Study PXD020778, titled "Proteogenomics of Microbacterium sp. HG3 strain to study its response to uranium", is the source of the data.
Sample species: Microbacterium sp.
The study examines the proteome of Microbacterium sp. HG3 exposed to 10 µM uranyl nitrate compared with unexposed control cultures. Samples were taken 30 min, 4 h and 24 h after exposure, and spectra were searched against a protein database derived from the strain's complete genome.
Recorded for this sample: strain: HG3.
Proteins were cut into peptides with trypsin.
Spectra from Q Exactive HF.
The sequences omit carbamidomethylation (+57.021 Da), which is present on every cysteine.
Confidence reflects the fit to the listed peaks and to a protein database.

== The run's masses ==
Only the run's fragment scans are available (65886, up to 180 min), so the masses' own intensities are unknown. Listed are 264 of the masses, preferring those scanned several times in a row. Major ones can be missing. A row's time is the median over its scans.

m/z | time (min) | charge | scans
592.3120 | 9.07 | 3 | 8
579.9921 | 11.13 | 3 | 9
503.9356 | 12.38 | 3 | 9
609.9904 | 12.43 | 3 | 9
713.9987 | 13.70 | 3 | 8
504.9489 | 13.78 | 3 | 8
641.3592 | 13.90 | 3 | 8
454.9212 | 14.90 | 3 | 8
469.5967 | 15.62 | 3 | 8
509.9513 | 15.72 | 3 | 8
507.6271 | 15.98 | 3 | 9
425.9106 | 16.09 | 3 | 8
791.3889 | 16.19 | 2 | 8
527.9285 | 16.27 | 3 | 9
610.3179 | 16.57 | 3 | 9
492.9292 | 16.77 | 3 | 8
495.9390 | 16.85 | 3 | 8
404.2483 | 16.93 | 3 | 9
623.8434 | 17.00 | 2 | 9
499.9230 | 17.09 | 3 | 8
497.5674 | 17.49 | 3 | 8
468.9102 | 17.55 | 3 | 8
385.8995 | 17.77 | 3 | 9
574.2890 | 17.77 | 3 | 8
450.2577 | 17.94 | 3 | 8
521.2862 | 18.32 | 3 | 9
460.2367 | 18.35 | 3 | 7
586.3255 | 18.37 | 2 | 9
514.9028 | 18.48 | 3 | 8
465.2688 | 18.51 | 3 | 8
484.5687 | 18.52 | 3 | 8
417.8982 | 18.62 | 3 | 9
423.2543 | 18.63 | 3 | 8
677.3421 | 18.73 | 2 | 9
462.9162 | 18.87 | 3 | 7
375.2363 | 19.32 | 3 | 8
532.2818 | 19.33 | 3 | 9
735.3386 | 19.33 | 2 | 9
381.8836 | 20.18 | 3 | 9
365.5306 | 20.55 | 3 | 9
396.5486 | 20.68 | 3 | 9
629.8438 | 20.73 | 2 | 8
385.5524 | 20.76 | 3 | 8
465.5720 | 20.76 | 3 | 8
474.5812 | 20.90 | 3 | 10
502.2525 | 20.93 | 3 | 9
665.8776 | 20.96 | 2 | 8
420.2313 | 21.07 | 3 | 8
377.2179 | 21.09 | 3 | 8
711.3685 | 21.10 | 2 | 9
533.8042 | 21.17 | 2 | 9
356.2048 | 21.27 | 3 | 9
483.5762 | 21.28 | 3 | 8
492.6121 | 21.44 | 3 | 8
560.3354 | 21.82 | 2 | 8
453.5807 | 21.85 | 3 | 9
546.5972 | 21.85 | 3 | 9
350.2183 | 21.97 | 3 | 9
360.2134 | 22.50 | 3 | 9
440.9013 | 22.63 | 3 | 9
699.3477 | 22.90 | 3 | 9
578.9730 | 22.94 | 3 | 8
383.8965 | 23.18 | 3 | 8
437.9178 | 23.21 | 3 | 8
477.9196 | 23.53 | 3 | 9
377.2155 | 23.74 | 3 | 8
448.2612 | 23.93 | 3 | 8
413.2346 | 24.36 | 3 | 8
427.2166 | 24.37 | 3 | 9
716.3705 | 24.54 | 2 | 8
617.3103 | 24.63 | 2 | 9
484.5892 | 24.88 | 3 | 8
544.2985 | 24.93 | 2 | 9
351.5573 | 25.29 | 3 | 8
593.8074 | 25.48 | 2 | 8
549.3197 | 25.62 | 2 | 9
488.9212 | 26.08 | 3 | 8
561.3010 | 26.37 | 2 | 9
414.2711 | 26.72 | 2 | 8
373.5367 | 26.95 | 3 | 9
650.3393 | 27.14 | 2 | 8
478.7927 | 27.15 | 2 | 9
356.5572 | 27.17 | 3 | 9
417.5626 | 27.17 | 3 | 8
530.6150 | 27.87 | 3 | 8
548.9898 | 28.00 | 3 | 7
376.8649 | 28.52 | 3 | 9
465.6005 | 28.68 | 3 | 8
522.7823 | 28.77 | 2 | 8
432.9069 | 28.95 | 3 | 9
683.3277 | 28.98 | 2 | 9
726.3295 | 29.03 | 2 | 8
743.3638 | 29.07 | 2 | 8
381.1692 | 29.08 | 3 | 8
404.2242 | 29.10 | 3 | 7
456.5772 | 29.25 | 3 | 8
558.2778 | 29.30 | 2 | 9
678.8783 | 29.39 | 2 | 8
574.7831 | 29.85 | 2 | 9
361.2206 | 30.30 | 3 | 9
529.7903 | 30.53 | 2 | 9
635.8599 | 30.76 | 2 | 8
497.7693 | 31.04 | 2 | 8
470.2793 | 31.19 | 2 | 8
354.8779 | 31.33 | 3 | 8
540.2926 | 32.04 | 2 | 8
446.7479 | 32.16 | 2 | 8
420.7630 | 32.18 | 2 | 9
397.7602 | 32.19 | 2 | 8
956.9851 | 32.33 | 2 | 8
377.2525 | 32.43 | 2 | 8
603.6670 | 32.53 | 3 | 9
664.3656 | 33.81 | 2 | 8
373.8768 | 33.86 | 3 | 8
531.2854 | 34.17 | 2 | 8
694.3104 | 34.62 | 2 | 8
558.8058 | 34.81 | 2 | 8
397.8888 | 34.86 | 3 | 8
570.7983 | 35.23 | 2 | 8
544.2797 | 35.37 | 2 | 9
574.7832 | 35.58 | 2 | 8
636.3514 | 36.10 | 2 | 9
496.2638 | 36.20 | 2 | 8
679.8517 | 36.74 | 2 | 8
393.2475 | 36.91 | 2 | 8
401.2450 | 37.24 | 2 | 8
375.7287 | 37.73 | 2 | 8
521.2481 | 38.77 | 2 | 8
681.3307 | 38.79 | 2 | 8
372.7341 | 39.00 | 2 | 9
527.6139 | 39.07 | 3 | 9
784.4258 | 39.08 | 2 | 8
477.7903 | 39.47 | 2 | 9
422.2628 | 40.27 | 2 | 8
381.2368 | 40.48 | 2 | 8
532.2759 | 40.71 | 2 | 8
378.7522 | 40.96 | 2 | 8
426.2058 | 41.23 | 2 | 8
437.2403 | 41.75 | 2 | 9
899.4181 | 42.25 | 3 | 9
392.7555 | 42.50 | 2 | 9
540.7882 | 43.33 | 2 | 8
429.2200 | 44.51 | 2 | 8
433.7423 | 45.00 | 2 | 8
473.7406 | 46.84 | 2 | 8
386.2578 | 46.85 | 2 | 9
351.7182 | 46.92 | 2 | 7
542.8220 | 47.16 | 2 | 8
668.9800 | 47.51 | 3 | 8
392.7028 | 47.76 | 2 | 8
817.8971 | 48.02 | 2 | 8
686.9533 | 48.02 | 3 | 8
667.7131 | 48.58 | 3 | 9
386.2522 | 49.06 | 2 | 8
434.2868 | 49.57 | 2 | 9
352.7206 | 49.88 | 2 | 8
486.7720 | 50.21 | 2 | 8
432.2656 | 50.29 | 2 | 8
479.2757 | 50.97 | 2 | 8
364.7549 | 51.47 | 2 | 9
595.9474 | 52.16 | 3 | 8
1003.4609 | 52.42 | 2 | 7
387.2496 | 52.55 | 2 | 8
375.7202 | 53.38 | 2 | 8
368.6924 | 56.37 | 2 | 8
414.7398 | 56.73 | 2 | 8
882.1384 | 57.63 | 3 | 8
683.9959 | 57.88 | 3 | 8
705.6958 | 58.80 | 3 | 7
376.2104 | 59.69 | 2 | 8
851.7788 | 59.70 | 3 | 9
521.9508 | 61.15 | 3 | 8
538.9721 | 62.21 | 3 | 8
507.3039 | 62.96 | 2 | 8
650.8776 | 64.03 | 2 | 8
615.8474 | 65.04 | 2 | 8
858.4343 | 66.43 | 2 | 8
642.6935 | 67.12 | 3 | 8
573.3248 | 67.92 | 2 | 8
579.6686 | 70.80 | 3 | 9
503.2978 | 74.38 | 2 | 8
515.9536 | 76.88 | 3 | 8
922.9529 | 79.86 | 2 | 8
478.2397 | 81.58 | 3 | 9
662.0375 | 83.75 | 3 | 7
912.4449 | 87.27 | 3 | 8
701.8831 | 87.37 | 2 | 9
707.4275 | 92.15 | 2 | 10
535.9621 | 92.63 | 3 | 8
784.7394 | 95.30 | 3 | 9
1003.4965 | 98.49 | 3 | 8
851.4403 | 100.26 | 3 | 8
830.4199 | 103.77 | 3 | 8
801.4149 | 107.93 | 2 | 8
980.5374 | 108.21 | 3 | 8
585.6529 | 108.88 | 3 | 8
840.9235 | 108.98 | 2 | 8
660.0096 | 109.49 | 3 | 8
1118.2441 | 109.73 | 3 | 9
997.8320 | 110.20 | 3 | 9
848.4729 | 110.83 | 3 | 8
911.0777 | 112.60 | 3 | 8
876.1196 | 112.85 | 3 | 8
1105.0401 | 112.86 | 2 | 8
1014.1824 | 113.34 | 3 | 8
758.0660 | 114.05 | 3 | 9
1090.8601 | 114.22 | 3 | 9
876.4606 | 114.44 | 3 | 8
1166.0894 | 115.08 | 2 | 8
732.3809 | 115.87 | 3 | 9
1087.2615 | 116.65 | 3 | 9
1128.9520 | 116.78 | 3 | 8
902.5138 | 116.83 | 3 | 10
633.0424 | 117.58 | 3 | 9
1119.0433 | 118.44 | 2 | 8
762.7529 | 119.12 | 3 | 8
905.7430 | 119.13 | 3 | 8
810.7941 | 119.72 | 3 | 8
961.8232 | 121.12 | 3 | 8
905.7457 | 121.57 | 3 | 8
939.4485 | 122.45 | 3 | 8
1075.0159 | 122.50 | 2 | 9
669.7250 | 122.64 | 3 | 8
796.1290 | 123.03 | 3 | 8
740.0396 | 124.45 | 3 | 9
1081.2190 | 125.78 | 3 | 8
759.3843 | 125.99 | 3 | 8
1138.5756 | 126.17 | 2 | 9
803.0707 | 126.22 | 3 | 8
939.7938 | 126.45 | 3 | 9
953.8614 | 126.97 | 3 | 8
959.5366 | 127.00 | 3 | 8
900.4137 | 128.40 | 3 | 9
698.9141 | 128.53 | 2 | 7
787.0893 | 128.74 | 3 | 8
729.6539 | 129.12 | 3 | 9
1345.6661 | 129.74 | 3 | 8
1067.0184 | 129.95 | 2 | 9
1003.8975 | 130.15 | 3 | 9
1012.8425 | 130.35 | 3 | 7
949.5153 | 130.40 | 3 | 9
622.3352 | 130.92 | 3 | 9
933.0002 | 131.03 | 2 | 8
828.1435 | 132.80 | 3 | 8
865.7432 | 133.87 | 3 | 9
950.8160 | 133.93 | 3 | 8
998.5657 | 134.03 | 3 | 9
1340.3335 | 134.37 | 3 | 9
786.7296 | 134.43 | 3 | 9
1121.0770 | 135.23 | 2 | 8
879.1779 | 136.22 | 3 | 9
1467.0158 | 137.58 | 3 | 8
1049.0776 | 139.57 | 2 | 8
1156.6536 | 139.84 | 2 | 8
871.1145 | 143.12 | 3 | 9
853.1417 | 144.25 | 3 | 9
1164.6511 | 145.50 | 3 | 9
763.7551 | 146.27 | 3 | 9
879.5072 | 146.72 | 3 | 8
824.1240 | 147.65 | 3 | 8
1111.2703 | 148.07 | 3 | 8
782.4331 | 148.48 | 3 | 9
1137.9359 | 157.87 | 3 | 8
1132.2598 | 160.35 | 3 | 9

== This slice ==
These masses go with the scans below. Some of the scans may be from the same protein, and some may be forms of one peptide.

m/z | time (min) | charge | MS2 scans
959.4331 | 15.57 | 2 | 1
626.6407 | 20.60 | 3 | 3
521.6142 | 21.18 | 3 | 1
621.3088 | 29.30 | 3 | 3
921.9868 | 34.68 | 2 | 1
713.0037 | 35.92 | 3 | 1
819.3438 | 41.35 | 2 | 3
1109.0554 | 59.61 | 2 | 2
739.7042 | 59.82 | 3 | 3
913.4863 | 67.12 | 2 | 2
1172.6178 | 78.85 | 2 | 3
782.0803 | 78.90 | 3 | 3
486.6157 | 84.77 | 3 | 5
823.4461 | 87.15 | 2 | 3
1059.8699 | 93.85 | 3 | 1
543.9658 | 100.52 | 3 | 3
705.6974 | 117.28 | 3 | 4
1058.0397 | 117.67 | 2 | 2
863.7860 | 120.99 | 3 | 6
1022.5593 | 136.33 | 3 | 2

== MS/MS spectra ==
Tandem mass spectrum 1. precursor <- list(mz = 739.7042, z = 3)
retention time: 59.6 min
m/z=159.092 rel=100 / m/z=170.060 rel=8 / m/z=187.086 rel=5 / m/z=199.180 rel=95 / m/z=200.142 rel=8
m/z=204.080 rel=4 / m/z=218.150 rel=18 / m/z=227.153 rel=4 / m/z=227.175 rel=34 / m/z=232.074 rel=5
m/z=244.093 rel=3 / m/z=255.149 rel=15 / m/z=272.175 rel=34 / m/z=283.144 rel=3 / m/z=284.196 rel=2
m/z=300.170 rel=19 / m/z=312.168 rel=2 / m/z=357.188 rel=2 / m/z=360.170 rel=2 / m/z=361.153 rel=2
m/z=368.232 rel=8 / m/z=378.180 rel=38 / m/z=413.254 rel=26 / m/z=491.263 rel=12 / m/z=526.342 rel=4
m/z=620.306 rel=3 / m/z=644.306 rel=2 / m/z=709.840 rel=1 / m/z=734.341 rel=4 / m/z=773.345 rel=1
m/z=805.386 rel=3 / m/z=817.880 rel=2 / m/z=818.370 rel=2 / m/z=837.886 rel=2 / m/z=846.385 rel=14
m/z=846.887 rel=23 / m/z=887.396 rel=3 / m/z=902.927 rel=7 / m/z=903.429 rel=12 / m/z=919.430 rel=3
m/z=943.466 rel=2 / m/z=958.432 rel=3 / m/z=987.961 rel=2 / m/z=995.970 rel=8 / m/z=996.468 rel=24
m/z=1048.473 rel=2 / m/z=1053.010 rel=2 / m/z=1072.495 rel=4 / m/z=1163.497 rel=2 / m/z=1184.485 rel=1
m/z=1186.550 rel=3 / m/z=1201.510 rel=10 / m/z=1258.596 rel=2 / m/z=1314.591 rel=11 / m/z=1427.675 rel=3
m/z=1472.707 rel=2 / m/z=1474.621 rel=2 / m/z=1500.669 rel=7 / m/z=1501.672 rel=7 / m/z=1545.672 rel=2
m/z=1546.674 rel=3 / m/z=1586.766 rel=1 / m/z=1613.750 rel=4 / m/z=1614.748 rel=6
Peaks accounted for: [(218.150, "y2+ +AK"), (378.180, "y3+ +C"), (491.263, "y4+ +I"), (620.306, "y5+ +E"), (805.386, "y7+ +AN"), (919.430, "y8+ +N"), (1048.473, "y9+ +E"), (1163.497, "y10+ +D"), (709.840, "y12++ +VR"), (817.880, "y14++ +SE"), (846.385, "y15++ +G"), (902.927, "y16++ +L"), (995.970, "y17++ +W"), (227.175, "b2+ +II"), (413.254, "b3+ +W"), (526.342, "b4+ +L"), (360.170, "y3-H2O+"), (361.153, "y3-NH3+"), (199.180, "a2+"), (204.080, "CA-CO internal"), (232.074, "CA internal"), (244.093, "EN internal"), (272.175, "IW-CO internal"), (300.170, "IW internal"), (159.092, "immonium W"), (846.887, "y15++ 13C"), (903.429, "y16++ 13C")]
Assignment: IIWLGSEVRDENANEICAK
P(correct): 99%

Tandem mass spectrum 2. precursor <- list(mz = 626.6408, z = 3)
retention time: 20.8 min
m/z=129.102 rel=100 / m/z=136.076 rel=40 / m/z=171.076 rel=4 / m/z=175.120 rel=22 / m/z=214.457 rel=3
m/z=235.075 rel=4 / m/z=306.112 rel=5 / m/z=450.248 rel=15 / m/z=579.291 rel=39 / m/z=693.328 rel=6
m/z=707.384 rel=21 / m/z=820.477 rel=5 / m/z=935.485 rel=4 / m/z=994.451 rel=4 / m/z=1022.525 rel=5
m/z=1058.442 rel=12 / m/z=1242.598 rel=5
Peaks accounted for: [(175.120, "y1+ +R"), (450.248, "y3+ +FQ"), (579.291, "y4+ +E"), (707.384, "y5+ +K"), (820.477, "y6+ +L"), (935.485, "y7+ +D"), (1022.525, "y8+ +S"), (1242.598, "y10+ +GY"), (693.328, "b7+"), (1058.442, "b10+ +YSD"), (994.451, "b10-CH4SO+"), (235.075, "SM[Oxidation] internal"), (306.112, "SM[Oxidation]A internal"), (136.076, "immonium Y")]
Assignment: KSM[Oxidation]ATTGYSDLKEFQR
P(correct): 99%

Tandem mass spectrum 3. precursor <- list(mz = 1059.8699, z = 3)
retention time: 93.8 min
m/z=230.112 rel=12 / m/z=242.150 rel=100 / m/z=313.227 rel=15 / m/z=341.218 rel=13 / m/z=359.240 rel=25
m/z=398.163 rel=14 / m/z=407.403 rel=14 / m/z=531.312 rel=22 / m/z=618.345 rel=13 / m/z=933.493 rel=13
Peaks accounted for: [(359.240, "y3+ +ALR"), (242.150, "b3+ +AVA"), (341.218, "b4+ +V"), (230.112, "AAS internal")]
Assignment: AVAVEDATSGAASAAAAGFATVVGVDRGTGADALR with an M+2 precursor
P(correct): 60%

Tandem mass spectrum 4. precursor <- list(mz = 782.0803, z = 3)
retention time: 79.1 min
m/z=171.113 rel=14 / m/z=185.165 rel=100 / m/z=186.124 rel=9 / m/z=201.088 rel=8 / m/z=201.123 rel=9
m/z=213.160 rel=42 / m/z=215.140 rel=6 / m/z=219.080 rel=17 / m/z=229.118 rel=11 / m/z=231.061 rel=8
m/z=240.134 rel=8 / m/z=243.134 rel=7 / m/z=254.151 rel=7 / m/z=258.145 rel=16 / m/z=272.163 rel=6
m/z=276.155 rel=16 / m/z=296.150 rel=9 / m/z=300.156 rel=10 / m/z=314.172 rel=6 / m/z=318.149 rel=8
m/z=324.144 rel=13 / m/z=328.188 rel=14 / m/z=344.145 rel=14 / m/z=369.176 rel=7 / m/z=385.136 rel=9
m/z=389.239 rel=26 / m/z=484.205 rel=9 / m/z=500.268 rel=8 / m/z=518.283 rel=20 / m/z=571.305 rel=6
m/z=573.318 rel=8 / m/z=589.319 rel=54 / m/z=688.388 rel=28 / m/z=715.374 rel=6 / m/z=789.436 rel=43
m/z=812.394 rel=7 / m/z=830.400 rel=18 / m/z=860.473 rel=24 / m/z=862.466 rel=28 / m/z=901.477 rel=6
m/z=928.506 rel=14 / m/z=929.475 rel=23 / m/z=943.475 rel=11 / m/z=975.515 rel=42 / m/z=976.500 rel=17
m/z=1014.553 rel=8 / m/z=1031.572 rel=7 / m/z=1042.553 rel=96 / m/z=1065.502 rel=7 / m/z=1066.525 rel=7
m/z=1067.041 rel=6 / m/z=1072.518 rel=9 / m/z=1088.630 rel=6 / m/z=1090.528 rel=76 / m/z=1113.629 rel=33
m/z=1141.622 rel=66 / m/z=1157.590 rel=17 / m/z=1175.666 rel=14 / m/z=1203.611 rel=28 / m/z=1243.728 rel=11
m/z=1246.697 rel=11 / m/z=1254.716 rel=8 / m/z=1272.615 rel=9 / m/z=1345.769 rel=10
Peaks accounted for: [(276.155, "y2+ +EK"), (389.239, "y3+ +L"), (518.283, "y4+ +E"), (589.319, "y5+ +A"), (688.388, "y6+ +V"), (789.436, "y7+ +T"), (860.473, "y8+ +A"), (1090.528, "y10+ +DD"), (1203.611, "y11+ +L"), (213.160, "b2+ +VL"), (328.188, "b3+ +D"), (928.506, "b8+"), (1042.553, "b9+ +N"), (1141.622, "b10+ +V"), (1254.716, "b11+ +L"), (258.145, "y2-H2O+"), (500.268, "y4-H2O+"), (1072.518, "y10-H2O+"), (185.165, "a2+"), (1014.553, "a9+"), (1113.629, "a10+"), (171.113, "VA internal"), (201.088, "AE internal"), (201.123, "TV internal"), (215.140, "TL internal"), (229.118, "LD internal"), (231.061, "DD internal"), (243.134, "EL internal"), (254.151, "ATV-H2O internal"), (272.163, "ATV internal"), (300.156, "VAE internal"), (314.172, "AEL internal"), (344.145, "LDD internal")]
Assignment: VLDTLRETNVLDDATVAELEK
P(correct): 95%
Close rivals: VLETLRDTNVLDDATVAELEK, probability 5%
Another sequence also explains some of the peaks.
Probable co-eluting peptide: AM[Oxidation]VASLLGETVSTLR, charge 2, m/z 782.42; its peaks: b2+ 219.080, b3+ 318.149, y8+ 862.466, y10+ 1088.630, y11+ 1175.666, y12+ 1246.697, y13+ 1345.769

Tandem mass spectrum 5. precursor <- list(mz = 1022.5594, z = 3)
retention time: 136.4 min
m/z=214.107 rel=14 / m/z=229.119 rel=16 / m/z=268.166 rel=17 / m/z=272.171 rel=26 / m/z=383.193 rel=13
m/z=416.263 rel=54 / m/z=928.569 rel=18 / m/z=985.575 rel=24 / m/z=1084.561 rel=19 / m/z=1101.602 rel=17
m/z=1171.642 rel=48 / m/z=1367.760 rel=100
Peaks accounted for: [(416.263, "y4+"), (928.569, "y9+"), (985.575, "y10+ +G"), (1171.642, "y12+ +AD"), (1367.760, "y14+ +PV"), (229.119, "b2+ +VE"), (1084.561, "b11+"), (268.166, "APV internal"), (383.193, "PVAD internal")]
Assignment: VEVGGIGTLEEILYGPAPVADGTANLIGALR
P(correct): 60%

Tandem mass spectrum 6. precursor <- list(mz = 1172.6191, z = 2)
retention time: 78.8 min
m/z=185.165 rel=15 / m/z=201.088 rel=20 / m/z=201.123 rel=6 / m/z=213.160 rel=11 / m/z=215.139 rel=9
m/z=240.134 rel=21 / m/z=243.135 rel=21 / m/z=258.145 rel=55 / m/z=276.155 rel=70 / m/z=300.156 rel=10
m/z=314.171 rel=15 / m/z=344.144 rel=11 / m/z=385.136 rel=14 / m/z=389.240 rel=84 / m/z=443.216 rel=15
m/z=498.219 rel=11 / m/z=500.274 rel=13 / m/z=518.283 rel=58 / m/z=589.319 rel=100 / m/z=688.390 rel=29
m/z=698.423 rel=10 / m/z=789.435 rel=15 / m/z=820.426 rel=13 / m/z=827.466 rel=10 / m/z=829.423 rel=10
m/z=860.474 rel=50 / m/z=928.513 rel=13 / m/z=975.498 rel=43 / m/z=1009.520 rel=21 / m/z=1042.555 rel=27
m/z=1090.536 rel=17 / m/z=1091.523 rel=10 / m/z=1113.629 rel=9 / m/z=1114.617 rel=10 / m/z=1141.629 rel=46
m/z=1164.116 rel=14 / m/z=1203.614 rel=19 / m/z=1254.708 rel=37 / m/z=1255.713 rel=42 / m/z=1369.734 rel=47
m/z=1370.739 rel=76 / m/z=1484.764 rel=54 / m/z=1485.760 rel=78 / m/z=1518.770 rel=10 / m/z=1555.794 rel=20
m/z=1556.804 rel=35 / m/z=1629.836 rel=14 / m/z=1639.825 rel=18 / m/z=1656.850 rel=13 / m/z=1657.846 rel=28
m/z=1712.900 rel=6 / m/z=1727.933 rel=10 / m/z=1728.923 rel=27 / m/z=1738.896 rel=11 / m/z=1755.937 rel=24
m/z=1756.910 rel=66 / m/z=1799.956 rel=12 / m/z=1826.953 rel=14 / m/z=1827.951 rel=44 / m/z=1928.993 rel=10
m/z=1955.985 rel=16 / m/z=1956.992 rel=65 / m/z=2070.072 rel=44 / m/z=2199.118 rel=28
The same neutral mass as scan 4, at another charge and at about the same time. The peaks in common include scan 4's y3+, y4+, y5+, y6+, y7+, y8+, y10+ and y11+.
Peaks accounted for: [(276.155, "y2+ +EK"), (389.240, "y3+ +L"), (518.283, "y4+ +E"), (589.319, "y5+ +A"), (688.390, "y6+ +V"), (789.435, "y7+ +T"), (860.474, "y8+ +A"), (975.498, "y9+ +D"), (1090.536, "y10+ +D"), (1203.614, "y11+ +L"), (213.160, "b2+ +VL"), (698.423, "b6+"), (827.466, "b7+ +E"), (928.513, "b8+ +T"), (1042.555, "b9+ +N"), (1141.629, "b10+ +V"), (1254.708, "b11+ +L"), (1369.734, "b12+ +D"), (1484.764, "b13+ +D"), (1555.794, "b14+ +A"), (1656.850, "b15+ +T"), (1826.953, "b17+ +VA"), (1955.985, "b18+ +E"), (258.145, "y2-H2O+"), (500.274, "y4-H2O+"), (1639.825, "b15-NH3+"), (1738.896, "b16-NH3+"), (185.165, "a2+"), (1113.629, "a10+"), (1164.116, "precursor-NH3++"), (201.088, "AE internal"), (201.123, "TV internal"), (215.139, "TL internal"), (243.135, "EL internal"), (300.156, "VAE internal"), (314.171, "AEL internal"), (344.144, "LDD internal"), (443.216, "VLDD internal"), (1255.713, "b11+ 13C"), (1370.739, "b12+ 13C"), (1485.760, "b13+ 13C"), (1556.804, "b14+ 13C")]
Assignment: VLDTLRETNVLDDATVAELEK
P(correct): 85%
Close rivals: VLETLRDTNVLDDATVAELEK, probability 15%
Another sequence also explains some of the peaks.

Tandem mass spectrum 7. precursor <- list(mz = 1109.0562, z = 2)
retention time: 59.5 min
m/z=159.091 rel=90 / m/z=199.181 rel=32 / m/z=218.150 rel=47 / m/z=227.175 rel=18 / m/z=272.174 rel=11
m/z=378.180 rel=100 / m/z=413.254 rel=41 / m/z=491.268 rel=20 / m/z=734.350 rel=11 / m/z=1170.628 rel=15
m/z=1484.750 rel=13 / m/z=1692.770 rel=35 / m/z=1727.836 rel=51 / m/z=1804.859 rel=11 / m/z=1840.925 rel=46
The same neutral mass as scan 1, at another charge and at about the same time. Recurring here: scan 1's b2+, b3+, y2+, y3+ and y4+.
Peaks accounted for: [(218.150, "y2+ +AK"), (378.180, "y3+ +C"), (491.268, "y4+ +I"), (734.350, "y6+ +NE"), (1804.859, "y16+"), (227.175, "b2+ +II"), (413.254, "b3+ +W"), (199.181, "a2+"), (159.091, "immonium W")]
Assignment: IIWLGSEVRDENANEICAK
P(correct): 90%

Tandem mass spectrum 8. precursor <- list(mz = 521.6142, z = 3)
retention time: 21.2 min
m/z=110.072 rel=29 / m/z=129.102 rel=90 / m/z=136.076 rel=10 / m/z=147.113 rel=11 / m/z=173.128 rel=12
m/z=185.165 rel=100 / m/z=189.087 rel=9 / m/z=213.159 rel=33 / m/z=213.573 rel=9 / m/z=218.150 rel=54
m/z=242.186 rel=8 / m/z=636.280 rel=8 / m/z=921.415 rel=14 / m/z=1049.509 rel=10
Peaks accounted for: [(147.113, "y1+ +K"), (218.150, "y2+ +A"), (636.280, "y6+"), (921.415, "y9+ +DGI"), (1049.509, "y10+ +K"), (213.159, "b2+ +IV"), (129.102, "y1-H2O+"), (185.165, "a2+"), (189.087, "ST internal"), (242.186, "LK internal")]
Assignment: IVSTLKDGISSEN[Deamidated]AK
P(correct): 45%
Close rivals: IVSTIKDGISSEN[Deamidated]AK, probability 45%
These differ only by I and L, which have the same mass.

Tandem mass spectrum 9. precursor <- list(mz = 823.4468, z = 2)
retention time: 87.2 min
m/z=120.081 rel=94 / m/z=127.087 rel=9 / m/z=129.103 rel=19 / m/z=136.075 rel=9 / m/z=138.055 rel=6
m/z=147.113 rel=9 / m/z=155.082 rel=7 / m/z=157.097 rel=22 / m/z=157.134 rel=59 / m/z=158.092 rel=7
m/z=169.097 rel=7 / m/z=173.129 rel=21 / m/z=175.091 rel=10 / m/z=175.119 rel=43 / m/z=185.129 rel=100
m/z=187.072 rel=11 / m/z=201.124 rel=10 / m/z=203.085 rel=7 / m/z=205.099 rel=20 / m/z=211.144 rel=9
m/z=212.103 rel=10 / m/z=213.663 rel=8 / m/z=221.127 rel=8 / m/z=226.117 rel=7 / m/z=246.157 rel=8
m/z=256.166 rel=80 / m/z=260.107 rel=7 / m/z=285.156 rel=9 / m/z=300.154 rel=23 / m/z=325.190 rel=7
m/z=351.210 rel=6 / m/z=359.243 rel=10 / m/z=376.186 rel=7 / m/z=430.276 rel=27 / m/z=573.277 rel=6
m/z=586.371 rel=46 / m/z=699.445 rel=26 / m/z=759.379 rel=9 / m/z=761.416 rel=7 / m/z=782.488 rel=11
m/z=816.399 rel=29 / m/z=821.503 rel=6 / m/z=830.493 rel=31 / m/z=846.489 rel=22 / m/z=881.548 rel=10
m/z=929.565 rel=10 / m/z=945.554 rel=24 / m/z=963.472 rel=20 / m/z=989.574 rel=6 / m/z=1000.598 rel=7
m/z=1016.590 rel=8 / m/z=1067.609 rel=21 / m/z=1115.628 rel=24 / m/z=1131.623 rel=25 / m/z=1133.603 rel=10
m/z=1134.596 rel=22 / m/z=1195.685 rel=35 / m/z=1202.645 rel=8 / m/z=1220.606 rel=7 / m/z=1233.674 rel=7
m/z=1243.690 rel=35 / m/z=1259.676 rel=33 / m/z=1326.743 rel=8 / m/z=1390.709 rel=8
Peaks accounted for: [(175.119, "y1+ +R"), (246.157, "y2+ +A"), (359.243, "y3+ +L"), (430.276, "y4+ +A"), (586.371, "y6+ +GV"), (699.445, "y7+ +L"), (846.489, "y8+ +M[Oxidation]"), (945.554, "y9+ +V"), (1016.590, "y10+ +A"), (1131.623, "y11+ +D"), (1202.645, "y12+ +A"), (1259.676, "y13+ +G"), (1390.709, "y14+ +M"), (185.129, "b2+ +AL"), (256.166, "b3+ +A"), (158.092, "y1-NH3+"), (782.488, "y8-CH4SO+"), (1195.685, "y13-CH4SO+"), (157.134, "a2+"), (129.103, "GV-CO internal"), (157.097, "GV internal"), (175.091, "AM-CO internal"), (187.072, "AD internal"), (203.085, "AM internal"), (260.107, "AMG internal")]
Assignment: ALAMGADAVM[Oxidation]LGVALAR
P(correct): 85%
Close rivals: ALAM[Oxidation]GADAVMLGVALAR, probability 5%
The fragments leave the site open.

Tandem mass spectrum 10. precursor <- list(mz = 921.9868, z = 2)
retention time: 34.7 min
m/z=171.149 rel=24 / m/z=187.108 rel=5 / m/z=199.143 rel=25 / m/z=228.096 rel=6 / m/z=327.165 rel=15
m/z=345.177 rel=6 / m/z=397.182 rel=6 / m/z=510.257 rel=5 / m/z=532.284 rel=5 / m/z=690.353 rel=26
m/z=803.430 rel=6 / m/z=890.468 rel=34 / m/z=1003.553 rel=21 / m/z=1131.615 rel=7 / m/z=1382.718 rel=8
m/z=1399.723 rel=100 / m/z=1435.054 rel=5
Peaks accounted for: [(532.284, "y5+"), (690.353, "y7+ +GT"), (803.430, "y8+ +L"), (890.468, "y9+ +S"), (1003.553, "y10+ +I"), (1131.615, "y11+ +Q"), (1399.723, "y14+ +PGN"), (199.143, "b2+ +VV"), (1382.718, "y14-NH3+"), (171.149, "a2+"), (187.108, "VS internal"), (345.177, "VSSA internal"), (397.182, "PGNQ internal")]
Assignment: VVSSAPGNQISLGTTGQAR
P(correct): 90%

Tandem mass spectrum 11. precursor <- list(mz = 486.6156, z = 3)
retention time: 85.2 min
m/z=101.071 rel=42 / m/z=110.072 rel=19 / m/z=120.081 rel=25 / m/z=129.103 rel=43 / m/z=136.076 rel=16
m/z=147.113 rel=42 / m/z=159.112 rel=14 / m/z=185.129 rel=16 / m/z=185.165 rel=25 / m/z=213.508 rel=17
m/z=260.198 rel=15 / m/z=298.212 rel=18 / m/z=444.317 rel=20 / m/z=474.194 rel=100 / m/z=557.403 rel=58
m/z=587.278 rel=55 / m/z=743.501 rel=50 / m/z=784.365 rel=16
Peaks accounted for: [(147.113, "y1+ +K"), (260.198, "y2+ +L"), (444.317, "y4+ +AL"), (557.403, "y5+ +I"), (743.501, "y7+ +SV"), (474.194, "b4+"), (587.278, "b5+ +L"), (129.103, "y1-H2O+"), (185.129, "IA internal"), (298.212, "IAL internal"), (101.071, "immonium Q")]
Assignment: SRDDLQSVIALLK
P(correct): 99%

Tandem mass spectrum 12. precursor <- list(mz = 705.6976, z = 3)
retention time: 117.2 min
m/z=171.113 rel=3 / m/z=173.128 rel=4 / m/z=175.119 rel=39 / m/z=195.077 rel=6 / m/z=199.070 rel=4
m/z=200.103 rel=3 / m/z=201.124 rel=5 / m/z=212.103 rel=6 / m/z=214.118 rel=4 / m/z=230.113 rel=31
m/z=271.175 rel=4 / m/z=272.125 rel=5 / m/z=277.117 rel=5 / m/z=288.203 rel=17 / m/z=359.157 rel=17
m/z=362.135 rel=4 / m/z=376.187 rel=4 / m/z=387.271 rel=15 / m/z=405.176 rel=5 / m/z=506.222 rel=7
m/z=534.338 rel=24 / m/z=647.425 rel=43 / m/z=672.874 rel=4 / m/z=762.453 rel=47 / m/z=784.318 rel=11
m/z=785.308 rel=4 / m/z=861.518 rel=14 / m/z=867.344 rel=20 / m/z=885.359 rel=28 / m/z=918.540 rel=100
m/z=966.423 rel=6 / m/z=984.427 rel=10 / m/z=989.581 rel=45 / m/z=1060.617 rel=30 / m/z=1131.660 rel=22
Peaks accounted for: [(175.119, "y1+ +R"), (288.203, "y2+ +I"), (387.271, "y3+ +V"), (534.338, "y4+ +F"), (647.425, "y5+ +L"), (762.453, "y6+ +D"), (861.518, "y7+ +V"), (918.540, "y8+ +G"), (989.581, "y9+ +A"), (1060.617, "y10+ +A"), (1131.660, "y11+ +A"), (230.113, "b2+ +TQ"), (359.157, "b3+ +E"), (506.222, "b4+ +F"), (784.318, "b6+ +YD"), (885.359, "b7+ +T"), (984.427, "b8+ +V"), (271.175, "y2-NH3+"), (212.103, "b2-H2O+"), (867.344, "b7-H2O+"), (966.423, "b8-H2O+"), (171.113, "VA internal"), (173.128, "TV-CO internal"), (200.103, "AAG internal"), (201.124, "TV internal"), (214.118, "AAA internal"), (272.125, "GVD internal"), (277.117, "EF internal"), (376.187, "DLF internal"), (405.176, "QEF internal")]
Assignment: TQEFYDTVAAAGVDLFVIR
P(correct): 99%

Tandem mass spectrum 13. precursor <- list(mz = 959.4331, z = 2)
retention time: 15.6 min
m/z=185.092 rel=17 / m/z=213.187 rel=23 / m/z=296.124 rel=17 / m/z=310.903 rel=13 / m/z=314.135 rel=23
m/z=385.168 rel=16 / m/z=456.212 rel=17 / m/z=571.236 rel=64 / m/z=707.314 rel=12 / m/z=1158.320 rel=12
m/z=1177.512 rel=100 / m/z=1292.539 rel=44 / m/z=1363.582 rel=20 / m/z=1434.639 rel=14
Peaks accounted for: [(1177.512, "y10+"), (1292.539, "y11+ +D"), (1363.582, "y12+ +A"), (1434.639, "y13+ +A"), (185.092, "PS internal"), (296.124, "PSE-H2O internal"), (314.135, "PSE internal"), (456.212, "PSEAA internal"), (571.236, "PSEAAD internal")]
Assignment: VAPSEAADPTDETTEEKQ
P(correct): 60%

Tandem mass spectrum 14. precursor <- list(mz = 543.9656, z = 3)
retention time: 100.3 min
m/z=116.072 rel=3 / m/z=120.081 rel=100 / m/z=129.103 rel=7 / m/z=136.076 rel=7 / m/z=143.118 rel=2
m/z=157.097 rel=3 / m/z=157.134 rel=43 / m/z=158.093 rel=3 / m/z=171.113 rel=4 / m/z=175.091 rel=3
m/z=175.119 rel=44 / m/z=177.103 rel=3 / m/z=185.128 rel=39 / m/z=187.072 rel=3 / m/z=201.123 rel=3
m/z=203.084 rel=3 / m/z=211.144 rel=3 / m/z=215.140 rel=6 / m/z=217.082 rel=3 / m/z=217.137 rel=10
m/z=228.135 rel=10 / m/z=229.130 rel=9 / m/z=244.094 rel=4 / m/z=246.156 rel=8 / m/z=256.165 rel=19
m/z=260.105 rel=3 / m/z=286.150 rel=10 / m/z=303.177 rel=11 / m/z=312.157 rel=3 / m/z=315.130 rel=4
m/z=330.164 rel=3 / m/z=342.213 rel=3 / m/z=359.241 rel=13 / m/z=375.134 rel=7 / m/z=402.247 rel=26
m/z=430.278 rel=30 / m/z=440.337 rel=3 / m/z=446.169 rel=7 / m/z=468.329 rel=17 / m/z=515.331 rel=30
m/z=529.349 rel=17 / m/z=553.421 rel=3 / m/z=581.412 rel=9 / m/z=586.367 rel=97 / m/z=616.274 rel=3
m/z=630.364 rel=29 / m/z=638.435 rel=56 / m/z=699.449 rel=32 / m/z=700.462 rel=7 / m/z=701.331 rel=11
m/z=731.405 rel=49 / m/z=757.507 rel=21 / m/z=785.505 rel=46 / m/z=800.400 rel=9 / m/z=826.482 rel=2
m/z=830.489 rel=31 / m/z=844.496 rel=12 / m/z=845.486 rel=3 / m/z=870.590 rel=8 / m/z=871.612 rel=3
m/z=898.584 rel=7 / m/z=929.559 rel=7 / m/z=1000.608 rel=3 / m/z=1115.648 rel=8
Against scan 9, this peptide measures about 16.00 Da lighter. Shared peaks include scan 9's b2+, b3+, y1+, y2+, y3+, y4+, y6+ and y7+. Moved by the same mass: that scan's y8+ to 830.489, y9+ to 929.559, y10+ to 1000.608.
Peaks accounted for: [(175.119, "y1+ +R"), (246.156, "y2+ +A"), (359.241, "y3+ +L"), (430.278, "y4+ +A"), (529.349, "y5+ +V"), (586.367, "y6+ +G"), (699.449, "y7+ +L"), (830.489, "y8+ +M"), (929.559, "y9+ +V"), (1000.608, "y10+ +A"), (185.128, "b2+ +AL"), (256.165, "b3+ +A"), (701.331, "b8+"), (800.400, "b9+ +V"), (158.093, "y1-NH3+"), (229.130, "y2-NH3+"), (342.213, "y3-NH3+"), (157.134, "a2+"), (129.103, "GV-CO internal"), (143.118, "AV-CO internal"), (157.097, "GV internal"), (171.113, "AV internal"), (175.091, "AM-CO internal"), (187.072, "AD internal"), (203.084, "AM internal"), (228.135, "GVA internal"), (244.094, "GAD internal"), (260.105, "AMG internal"), (315.130, "GADA internal"), (375.134, "MGAD internal")]
Assignment: ALAMGADAVMLGVALAR
P(correct): 99%
Probable co-eluting peptide: RLVVLGFLTDIVQR, charge 3, m/z 543.67; its peaks: y2+ 303.177, y3+ 402.247, b4+ 468.329, y4+ 515.331, b5+ 581.412, b6+ 638.435, y6+ 731.405, b7+ 785.505, b8+ 898.584

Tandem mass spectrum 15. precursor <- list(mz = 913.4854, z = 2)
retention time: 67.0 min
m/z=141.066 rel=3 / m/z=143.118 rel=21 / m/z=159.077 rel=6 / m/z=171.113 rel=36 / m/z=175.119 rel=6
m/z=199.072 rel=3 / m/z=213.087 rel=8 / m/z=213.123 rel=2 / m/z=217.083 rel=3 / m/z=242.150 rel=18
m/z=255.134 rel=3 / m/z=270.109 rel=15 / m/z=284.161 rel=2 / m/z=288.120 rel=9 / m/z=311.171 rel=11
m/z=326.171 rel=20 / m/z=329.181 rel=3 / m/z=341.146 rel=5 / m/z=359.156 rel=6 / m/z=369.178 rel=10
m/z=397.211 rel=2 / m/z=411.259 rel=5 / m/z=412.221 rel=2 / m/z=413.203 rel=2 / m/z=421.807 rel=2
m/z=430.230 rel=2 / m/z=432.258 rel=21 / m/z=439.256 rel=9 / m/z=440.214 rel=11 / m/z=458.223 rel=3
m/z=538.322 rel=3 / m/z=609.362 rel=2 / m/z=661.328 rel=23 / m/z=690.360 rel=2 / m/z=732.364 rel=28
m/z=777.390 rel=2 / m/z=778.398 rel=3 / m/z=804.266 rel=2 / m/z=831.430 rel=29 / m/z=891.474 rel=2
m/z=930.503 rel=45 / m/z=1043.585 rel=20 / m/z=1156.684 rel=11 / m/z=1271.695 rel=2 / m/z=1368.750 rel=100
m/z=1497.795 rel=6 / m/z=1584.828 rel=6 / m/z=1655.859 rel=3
Peaks accounted for: [(175.119, "y1+ +R"), (432.258, "y4+ +GTV"), (661.328, "y7+ +GGD"), (732.364, "y8+ +A"), (831.430, "y9+ +V"), (930.503, "y10+ +V"), (1043.585, "y11+ +I"), (1271.695, "y13+ +DL"), (1368.750, "y14+ +P"), (1497.795, "y15+ +E"), (1584.828, "y16+ +S"), (1655.859, "y17+ +A"), (171.113, "b2+ +AV"), (242.150, "b3+ +A"), (329.181, "b4+ +S"), (458.223, "b5+ +E"), (311.171, "b4-H2O+"), (440.214, "b5-H2O+"), (143.118, "a2+"), (430.230, "a5+"), (141.066, "AS-H2O internal"), (159.077, "AS internal"), (199.072, "SE-H2O internal"), (213.087, "PD internal"), (217.083, "SE internal"), (270.109, "ASE-H2O internal"), (288.120, "ASE internal"), (326.171, "PDL internal"), (439.256, "PDLI internal"), (538.322, "PDLIV internal")]
Assignment: AVASEPDLIVVAGGDGTVR
P(correct): 99%

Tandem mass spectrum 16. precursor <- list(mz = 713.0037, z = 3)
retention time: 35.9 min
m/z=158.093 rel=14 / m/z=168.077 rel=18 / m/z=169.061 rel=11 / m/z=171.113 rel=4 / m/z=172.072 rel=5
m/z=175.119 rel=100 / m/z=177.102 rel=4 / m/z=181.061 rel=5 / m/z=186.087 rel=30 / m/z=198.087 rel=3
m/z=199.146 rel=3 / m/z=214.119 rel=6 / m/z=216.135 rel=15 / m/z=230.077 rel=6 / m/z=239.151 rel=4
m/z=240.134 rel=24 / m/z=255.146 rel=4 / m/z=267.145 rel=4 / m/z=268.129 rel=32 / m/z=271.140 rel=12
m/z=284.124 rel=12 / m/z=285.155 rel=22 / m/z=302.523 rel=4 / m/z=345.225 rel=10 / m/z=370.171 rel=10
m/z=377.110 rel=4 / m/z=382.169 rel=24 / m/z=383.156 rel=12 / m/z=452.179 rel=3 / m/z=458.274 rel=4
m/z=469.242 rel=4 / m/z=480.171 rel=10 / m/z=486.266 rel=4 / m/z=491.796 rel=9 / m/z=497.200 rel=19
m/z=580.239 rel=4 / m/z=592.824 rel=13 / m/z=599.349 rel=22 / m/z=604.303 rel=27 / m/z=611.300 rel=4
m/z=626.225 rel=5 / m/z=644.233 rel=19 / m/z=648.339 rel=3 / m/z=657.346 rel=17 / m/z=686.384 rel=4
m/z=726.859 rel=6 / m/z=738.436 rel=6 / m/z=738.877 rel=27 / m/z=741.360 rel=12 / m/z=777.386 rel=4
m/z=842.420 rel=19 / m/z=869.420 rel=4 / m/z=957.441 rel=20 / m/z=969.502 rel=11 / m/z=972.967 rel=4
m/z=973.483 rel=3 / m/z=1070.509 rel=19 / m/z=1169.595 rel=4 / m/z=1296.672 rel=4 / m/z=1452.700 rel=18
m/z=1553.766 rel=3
Peaks accounted for: [(175.119, "y1+ +R"), (599.349, "y5+"), (491.796, "y8++ +QVR"), (592.824, "y10++ +SD"), (657.346, "y11++ +E"), (738.877, "y12++ +Y"), (869.420, "y14++ +NM[Oxidation]"), (186.087, "b2+ +QG"), (285.155, "b3+ +V"), (738.436, "y6-NH3+"), (1296.672, "y11-NH3+"), (648.339, "y11-H2O++"), (168.077, "b2-H2O+"), (169.061, "b2-NH3+"), (267.145, "b3-H2O+"), (268.129, "b3-NH3+"), (382.169, "b4-H2O+"), (383.156, "b4-NH3+"), (497.200, "b5-NH3+"), (644.233, "b6-NH3+"), (158.093, "a2+"), (230.077, "DN internal"), (377.110, "DNM[Oxidation] internal")]
Assignment: QGVDNM[Oxidation]YESDQVRPVLDR
P(correct): 99%
Probable co-eluting peptide: SKGNVVTPADVLDTHGSDAVR, charge 3, m/z 713.37; its peaks: b2+ 216.135, y3+ 345.225, b5+ 486.266, y6+ 604.303, b7+ 686.384, y7+ 741.360, y9+ 957.441, b10+ 969.502, y11+ 1169.595, y14+ 1452.700, y15+ 1553.766

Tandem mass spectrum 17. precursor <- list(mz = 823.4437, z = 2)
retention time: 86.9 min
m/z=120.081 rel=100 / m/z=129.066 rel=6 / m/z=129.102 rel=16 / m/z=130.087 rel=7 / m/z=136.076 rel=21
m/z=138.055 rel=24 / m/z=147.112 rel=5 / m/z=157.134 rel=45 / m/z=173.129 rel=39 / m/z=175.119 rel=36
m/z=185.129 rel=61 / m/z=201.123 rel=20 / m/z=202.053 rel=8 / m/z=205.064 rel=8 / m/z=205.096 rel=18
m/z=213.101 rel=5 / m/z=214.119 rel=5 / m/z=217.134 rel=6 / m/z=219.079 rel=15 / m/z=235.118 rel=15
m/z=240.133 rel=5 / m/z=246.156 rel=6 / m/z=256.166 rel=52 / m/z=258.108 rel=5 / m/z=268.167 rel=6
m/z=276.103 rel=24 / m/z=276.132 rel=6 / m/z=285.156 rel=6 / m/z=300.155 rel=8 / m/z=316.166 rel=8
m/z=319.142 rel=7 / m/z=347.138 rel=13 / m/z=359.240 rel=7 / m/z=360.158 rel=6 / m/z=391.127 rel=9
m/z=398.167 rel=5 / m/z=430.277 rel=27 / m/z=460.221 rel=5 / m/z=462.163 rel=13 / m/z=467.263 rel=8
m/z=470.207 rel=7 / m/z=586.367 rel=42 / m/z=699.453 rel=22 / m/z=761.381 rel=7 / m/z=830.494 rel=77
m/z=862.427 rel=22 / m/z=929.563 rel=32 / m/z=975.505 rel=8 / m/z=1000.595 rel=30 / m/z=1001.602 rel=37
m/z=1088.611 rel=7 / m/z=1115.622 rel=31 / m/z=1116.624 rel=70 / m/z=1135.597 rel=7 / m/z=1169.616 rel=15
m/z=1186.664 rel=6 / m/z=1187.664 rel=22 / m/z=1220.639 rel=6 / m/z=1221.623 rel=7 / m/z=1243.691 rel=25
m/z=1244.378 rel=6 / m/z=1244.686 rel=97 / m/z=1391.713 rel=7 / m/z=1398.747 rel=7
The same precursor as scan 9 and at about the same time. A modification may sit on another residue here, which would move the fragments between the two sites. Recurring here: scan 9's b2+, b3+, y1+, y2+, y3+, y4+, y6+ and y7+.
Peaks accounted for: [(175.119, "y1+ +R"), (246.156, "y2+ +A"), (359.240, "y3+ +L"), (430.277, "y4+ +A"), (586.367, "y6+ +GV"), (699.453, "y7+ +L"), (830.494, "y8+ +M"), (929.563, "y9+ +V"), (1000.595, "y10+ +A"), (1115.622, "y11+ +D"), (1186.664, "y12+ +A"), (1243.691, "y13+ +G"), (185.129, "b2+ +AL"), (256.166, "b3+ +A"), (460.221, "b5+ +M[Oxidation]G"), (467.263, "b6-CH4SO+"), (157.134, "a2+"), (129.066, "GA internal"), (205.064, "M[Oxidation]G internal"), (219.079, "AM[Oxidation] internal"), (258.108, "ADA internal"), (276.103, "AM[Oxidation]G internal"), (347.138, "AM[Oxidation]GA internal"), (391.127, "M[Oxidation]GAD internal"), (1001.602, "y10+ 13C")]
Assignment: ALAM[Oxidation]GADAVMLGVALAR
P(correct): 99%

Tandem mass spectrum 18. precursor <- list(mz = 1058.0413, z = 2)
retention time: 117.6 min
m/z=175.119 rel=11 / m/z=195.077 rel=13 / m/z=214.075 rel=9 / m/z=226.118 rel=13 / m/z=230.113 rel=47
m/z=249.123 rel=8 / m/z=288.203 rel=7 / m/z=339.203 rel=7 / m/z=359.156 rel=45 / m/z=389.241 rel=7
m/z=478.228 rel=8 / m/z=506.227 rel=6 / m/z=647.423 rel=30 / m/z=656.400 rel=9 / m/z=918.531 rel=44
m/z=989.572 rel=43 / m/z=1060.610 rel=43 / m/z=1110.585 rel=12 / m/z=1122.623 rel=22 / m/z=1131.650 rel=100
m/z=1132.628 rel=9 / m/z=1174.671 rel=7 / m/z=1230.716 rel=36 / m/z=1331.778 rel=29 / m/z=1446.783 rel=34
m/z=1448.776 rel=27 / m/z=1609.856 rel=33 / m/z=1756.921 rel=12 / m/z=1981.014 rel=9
Same neutral mass as scan 12, at another charge and at about the same time. Recurring here: that scan's b4+, y1+, y2+, y5+, y8+, y9+, y10+ and y11+.
Peaks accounted for: [(175.119, "y1+ +R"), (288.203, "y2+ +I"), (647.423, "y5+ +LFV"), (918.531, "y8+ +GVD"), (989.572, "y9+ +A"), (1060.610, "y10+ +A"), (1131.650, "y11+ +A"), (1230.716, "y12+ +V"), (1331.778, "y13+ +T"), (1446.783, "y14+ +D"), (1609.856, "y15+ +Y"), (1756.921, "y16+ +F"), (230.113, "b2+ +TQ"), (359.156, "b3+ +E"), (506.227, "b4+ +F"), (478.228, "a4+")]
Assignment: TQEFYDTVAAAGVDLFVIR
P(correct): 99%
Probable co-eluting peptide: VTFTQPYAPFLQAASTPQLGFYSPAVLEK, charge 3, m/z 1057.89; its peaks: y3+ 389.241, y6+ 656.400, y10+ 1110.585, y13+ 1448.776

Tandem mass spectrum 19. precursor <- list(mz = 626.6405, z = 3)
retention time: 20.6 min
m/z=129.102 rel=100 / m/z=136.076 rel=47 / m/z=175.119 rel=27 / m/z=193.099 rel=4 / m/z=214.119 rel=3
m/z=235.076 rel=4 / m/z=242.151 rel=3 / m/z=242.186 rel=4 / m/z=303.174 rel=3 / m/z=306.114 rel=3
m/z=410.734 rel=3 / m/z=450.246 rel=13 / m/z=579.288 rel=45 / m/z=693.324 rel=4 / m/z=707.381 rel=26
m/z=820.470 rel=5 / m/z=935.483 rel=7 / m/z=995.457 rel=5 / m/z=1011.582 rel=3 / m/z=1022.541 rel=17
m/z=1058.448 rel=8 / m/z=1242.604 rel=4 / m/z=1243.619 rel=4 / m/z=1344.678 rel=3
Same precursor as scan 2 and at about the same time. Shared peaks include scan 2's y1+, y3+, y4+, y5+, y6+, y7+, y8+ and y10+.
Peaks accounted for: [(175.119, "y1+ +R"), (303.174, "y2+ +Q"), (450.246, "y3+ +F"), (579.288, "y4+ +E"), (707.381, "y5+ +K"), (820.470, "y6+ +L"), (410.734, "y6++"), (935.483, "y7+ +D"), (1022.541, "y8+ +S"), (1242.604, "y10+ +GY"), (693.324, "b7+"), (1058.448, "b10+ +YSD"), (235.076, "SM[Oxidation] internal"), (242.186, "LK internal"), (306.114, "SM[Oxidation]A internal"), (136.076, "immonium Y")]
Assignment: KSM[Oxidation]ATTGYSDLKEFQR
P(correct): 99%

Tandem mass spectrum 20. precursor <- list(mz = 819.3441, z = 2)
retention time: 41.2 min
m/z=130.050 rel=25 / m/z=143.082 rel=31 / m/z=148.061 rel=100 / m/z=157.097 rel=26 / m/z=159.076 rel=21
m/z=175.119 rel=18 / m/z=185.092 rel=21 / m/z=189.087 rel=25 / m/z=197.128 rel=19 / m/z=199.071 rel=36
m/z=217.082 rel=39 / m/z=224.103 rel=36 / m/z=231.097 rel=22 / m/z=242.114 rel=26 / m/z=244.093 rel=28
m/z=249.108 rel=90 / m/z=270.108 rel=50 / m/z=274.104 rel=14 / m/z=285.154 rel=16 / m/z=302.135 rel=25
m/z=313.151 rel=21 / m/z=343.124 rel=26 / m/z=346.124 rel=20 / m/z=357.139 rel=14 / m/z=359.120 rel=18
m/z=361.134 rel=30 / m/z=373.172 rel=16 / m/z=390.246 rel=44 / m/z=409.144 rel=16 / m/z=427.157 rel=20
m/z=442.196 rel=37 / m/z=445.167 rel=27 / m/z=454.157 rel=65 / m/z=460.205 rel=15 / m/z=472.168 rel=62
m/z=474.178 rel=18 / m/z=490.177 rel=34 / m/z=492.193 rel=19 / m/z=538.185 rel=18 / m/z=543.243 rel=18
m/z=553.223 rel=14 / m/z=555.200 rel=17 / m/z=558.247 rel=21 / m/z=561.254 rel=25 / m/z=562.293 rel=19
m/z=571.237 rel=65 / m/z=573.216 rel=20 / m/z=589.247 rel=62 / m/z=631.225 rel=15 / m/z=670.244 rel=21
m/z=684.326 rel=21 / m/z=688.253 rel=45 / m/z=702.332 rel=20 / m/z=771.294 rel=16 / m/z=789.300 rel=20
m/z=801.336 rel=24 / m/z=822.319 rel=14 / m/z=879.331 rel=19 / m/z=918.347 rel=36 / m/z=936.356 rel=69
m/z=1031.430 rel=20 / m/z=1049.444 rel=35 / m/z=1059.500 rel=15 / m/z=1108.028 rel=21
Peaks accounted for: [(148.061, "y1+ +E"), (249.108, "y2+ +T"), (492.193, "y4+ +QD"), (822.319, "y8+"), (879.331, "y9+ +G"), (936.356, "y10+ +G"), (1049.444, "y11+ +I"), (217.082, "b2+ +ES"), (490.177, "b5+ +ASD"), (589.247, "b6+ +V"), (702.332, "b7+ +I"), (130.050, "y1-H2O+"), (231.097, "y2-H2O+"), (346.124, "y3-H2O+"), (474.178, "y4-H2O+"), (918.347, "y10-H2O+"), (1031.430, "y11-H2O+"), (199.071, "b2-H2O+"), (270.108, "b3-H2O+"), (357.139, "b4-H2O+"), (472.168, "b5-H2O+"), (571.237, "b6-H2O+"), (684.326, "b7-H2O+"), (189.087, "a2+"), (561.254, "a6+"), (159.076, "SA internal"), (244.093, "DQ internal"), (274.104, "ASD internal"), (285.154, "IGGG internal"), (302.135, "SDV internal"), (359.120, "DQD internal"), (361.134, "SASD internal"), (373.172, "ASDV internal")]
Assignment: ESASDVIGGGGTDQDTE
P(correct): 99%

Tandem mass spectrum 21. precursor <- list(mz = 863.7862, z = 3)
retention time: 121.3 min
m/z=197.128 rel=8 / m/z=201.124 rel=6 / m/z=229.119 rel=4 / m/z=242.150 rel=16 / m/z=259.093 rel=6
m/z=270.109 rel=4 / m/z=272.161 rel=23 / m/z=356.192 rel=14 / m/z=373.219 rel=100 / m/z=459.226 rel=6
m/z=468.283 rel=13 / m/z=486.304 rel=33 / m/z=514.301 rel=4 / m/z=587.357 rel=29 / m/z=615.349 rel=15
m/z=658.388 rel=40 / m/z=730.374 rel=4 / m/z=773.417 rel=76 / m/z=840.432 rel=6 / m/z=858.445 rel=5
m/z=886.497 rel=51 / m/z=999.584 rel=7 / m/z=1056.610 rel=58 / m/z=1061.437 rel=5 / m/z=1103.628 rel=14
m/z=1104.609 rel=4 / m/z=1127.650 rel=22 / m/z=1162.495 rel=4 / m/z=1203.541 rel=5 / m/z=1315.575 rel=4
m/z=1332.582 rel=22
Peaks accounted for: no assignments
Assignment: none found

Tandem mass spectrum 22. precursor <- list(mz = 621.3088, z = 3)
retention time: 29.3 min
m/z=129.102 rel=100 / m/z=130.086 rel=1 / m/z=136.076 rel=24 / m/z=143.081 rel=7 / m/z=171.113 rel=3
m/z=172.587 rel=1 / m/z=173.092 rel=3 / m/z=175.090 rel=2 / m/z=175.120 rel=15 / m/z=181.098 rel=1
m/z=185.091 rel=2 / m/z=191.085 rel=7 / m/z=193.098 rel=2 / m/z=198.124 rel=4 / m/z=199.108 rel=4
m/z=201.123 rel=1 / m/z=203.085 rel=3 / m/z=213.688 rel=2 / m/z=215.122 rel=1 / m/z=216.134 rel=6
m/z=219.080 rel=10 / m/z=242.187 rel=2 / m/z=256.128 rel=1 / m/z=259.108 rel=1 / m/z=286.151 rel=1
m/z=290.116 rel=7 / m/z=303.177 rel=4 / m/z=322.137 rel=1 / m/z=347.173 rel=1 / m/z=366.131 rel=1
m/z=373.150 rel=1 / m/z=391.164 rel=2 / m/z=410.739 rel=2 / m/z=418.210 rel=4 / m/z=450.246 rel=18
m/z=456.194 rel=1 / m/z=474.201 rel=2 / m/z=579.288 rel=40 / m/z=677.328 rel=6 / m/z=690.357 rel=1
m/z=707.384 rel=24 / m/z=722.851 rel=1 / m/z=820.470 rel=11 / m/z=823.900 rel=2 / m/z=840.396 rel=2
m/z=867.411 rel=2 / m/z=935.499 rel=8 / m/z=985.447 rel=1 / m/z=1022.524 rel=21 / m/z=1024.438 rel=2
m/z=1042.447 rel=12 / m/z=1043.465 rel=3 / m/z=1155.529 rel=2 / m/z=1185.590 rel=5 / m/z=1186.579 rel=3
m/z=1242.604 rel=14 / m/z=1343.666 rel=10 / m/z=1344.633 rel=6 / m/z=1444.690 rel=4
Against scan 19, this peptide measures about 16.00 Da lighter. Recurring here: scan 19's y3+, y4+, y5+, y6+, y6++, y7+, y8+ and y10+. Moved by the same mass: that scan's b7+ to 677.328, b10+ to 1042.447.
Peaks accounted for: [(175.120, "y1+ +R"), (303.177, "y2+ +Q"), (450.246, "y3+ +F"), (579.288, "y4+ +E"), (707.384, "y5+ +K"), (820.470, "y6+ +L"), (410.739, "y6++"), (935.499, "y7+ +D"), (1022.524, "y8+ +S"), (1185.590, "y9+ +Y"), (1242.604, "y10+ +G"), (1343.666, "y11+ +T"), (1444.690, "y12+ +T"), (722.851, "y12++"), (823.900, "y14++ +MA"), (867.411, "y15++ +S"), (216.134, "b2+ +KS"), (347.173, "b3+ +M"), (418.210, "b4+ +A"), (677.328, "b7+ +TTG"), (840.396, "b8+ +Y"), (1042.447, "b10+ +SD"), (1155.529, "b11+ +L"), (286.151, "y2-NH3+"), (690.357, "y5-NH3+"), (198.124, "b2-H2O+"), (199.108, "b2-NH3+"), (1024.438, "b10-H2O+"), (173.092, "AT internal"), (175.090, "MA-CO internal"), (191.085, "SM-CO internal"), (203.085, "MA internal"), (219.080, "SM internal"), (242.187, "LK internal"), (290.116, "SMA internal"), (322.137, "TGY internal"), (366.131, "YSD internal"), (391.164, "SMAT internal"), (136.076, "immonium Y")]
Assignment: KSMATTGYSDLKEFQR
P(correct): 99%

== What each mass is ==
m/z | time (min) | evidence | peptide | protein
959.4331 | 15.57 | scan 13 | VAPSEAADPTDETTEEKQ (uncertain) | -
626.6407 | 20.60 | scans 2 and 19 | KSM[Oxidation]ATTGYSDLKEFQR | GuaB3 family IMP dehydrogenase-related protein (A0ACD4BCW0)
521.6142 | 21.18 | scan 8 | IVSTLKDGISSEN[Deamidated]AK (I or L uncertain) | YajQ family cyclic di-GMP-binding protein (A0ACD4B4C5)
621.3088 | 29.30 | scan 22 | KSMATTGYSDLKEFQR | GuaB3 family IMP dehydrogenase-related protein (A0ACD4BCW0)
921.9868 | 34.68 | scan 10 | VVSSAPGNQISLGTTGQAR | -
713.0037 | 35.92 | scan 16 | QGVDNM[Oxidation]YESDQVRPVLDR | -
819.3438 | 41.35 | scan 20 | ESASDVIGGGGTDQDTE | ATP-dependent Clp protease proteolytic subunit (A0ACD4B9Y4)
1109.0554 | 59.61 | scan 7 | IIWLGSEVRDENANEICAK | ATP-dependent Clp protease proteolytic subunit (A0ACD4B9Y4)
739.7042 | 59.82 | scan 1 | IIWLGSEVRDENANEICAK | ATP-dependent Clp protease proteolytic subunit (A0ACD4B9Y4)
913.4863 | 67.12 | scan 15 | AVASEPDLIVVAGGDGTVR | -
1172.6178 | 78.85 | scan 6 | VLDTLRETNVLDDATVAELEK | -
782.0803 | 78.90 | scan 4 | VLDTLRETNVLDDATVAELEK | -
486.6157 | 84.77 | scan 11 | SRDDLQSVIALLK | YajQ family cyclic di-GMP-binding protein (A0ACD4B4C5)
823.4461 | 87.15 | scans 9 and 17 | ALAM[Oxidation]GADAVMLGVALAR | GuaB3 family IMP dehydrogenase-related protein (A0ACD4BCW0)
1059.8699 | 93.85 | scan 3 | AVAVEDATSGAASAAAAGFATVVGVDRGTGADALR with an M+2 precursor (uncertain) | -
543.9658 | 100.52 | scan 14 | ALAMGADAVMLGVALAR | GuaB3 family IMP dehydrogenase-related protein (A0ACD4BCW0)
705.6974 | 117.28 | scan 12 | TQEFYDTVAAAGVDLFVIR | GuaB3 family IMP dehydrogenase-related protein (A0ACD4BCW0)
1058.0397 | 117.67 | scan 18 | TQEFYDTVAAAGVDLFVIR | GuaB3 family IMP dehydrogenase-related protein (A0ACD4BCW0)
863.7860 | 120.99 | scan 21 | unknown | -
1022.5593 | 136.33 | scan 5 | VEVGGIGTLEEILYGPAPVADGTANLIGALR (uncertain) | GuaB3 family IMP dehydrogenase-related protein (A0ACD4BCW0), if the peptide is right

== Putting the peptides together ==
- Scans 1, 7 and 20: 2 peptides of ATP-dependent Clp protease proteolytic subunit (NMQ05_07515, A0ACD4B9Y4, Microbacterium maritypicum). These scans cover residues 20-38 and 182-198 of its 198 residues.
- Scans 2, 9, 12, 14, 17, 18, 19 and 22: 3 peptides of GuaB3 family IMP dehydrogenase-related protein (NMQ05_05310, A0ACD4BCW0, Microbacterium maritypicum). These scans cover residues 142-160, 273-289 and 346-361 of its 371 residues. Scan 5 may belong here too.
- Scans 8 and 11: 2 peptides of YajQ family cyclic di-GMP-binding protein (NMQ05_14680, A0ACD4B4C5, Microbacterium maritypicum). These scans cover residues 93-107 and 136-148 of its 162 residues.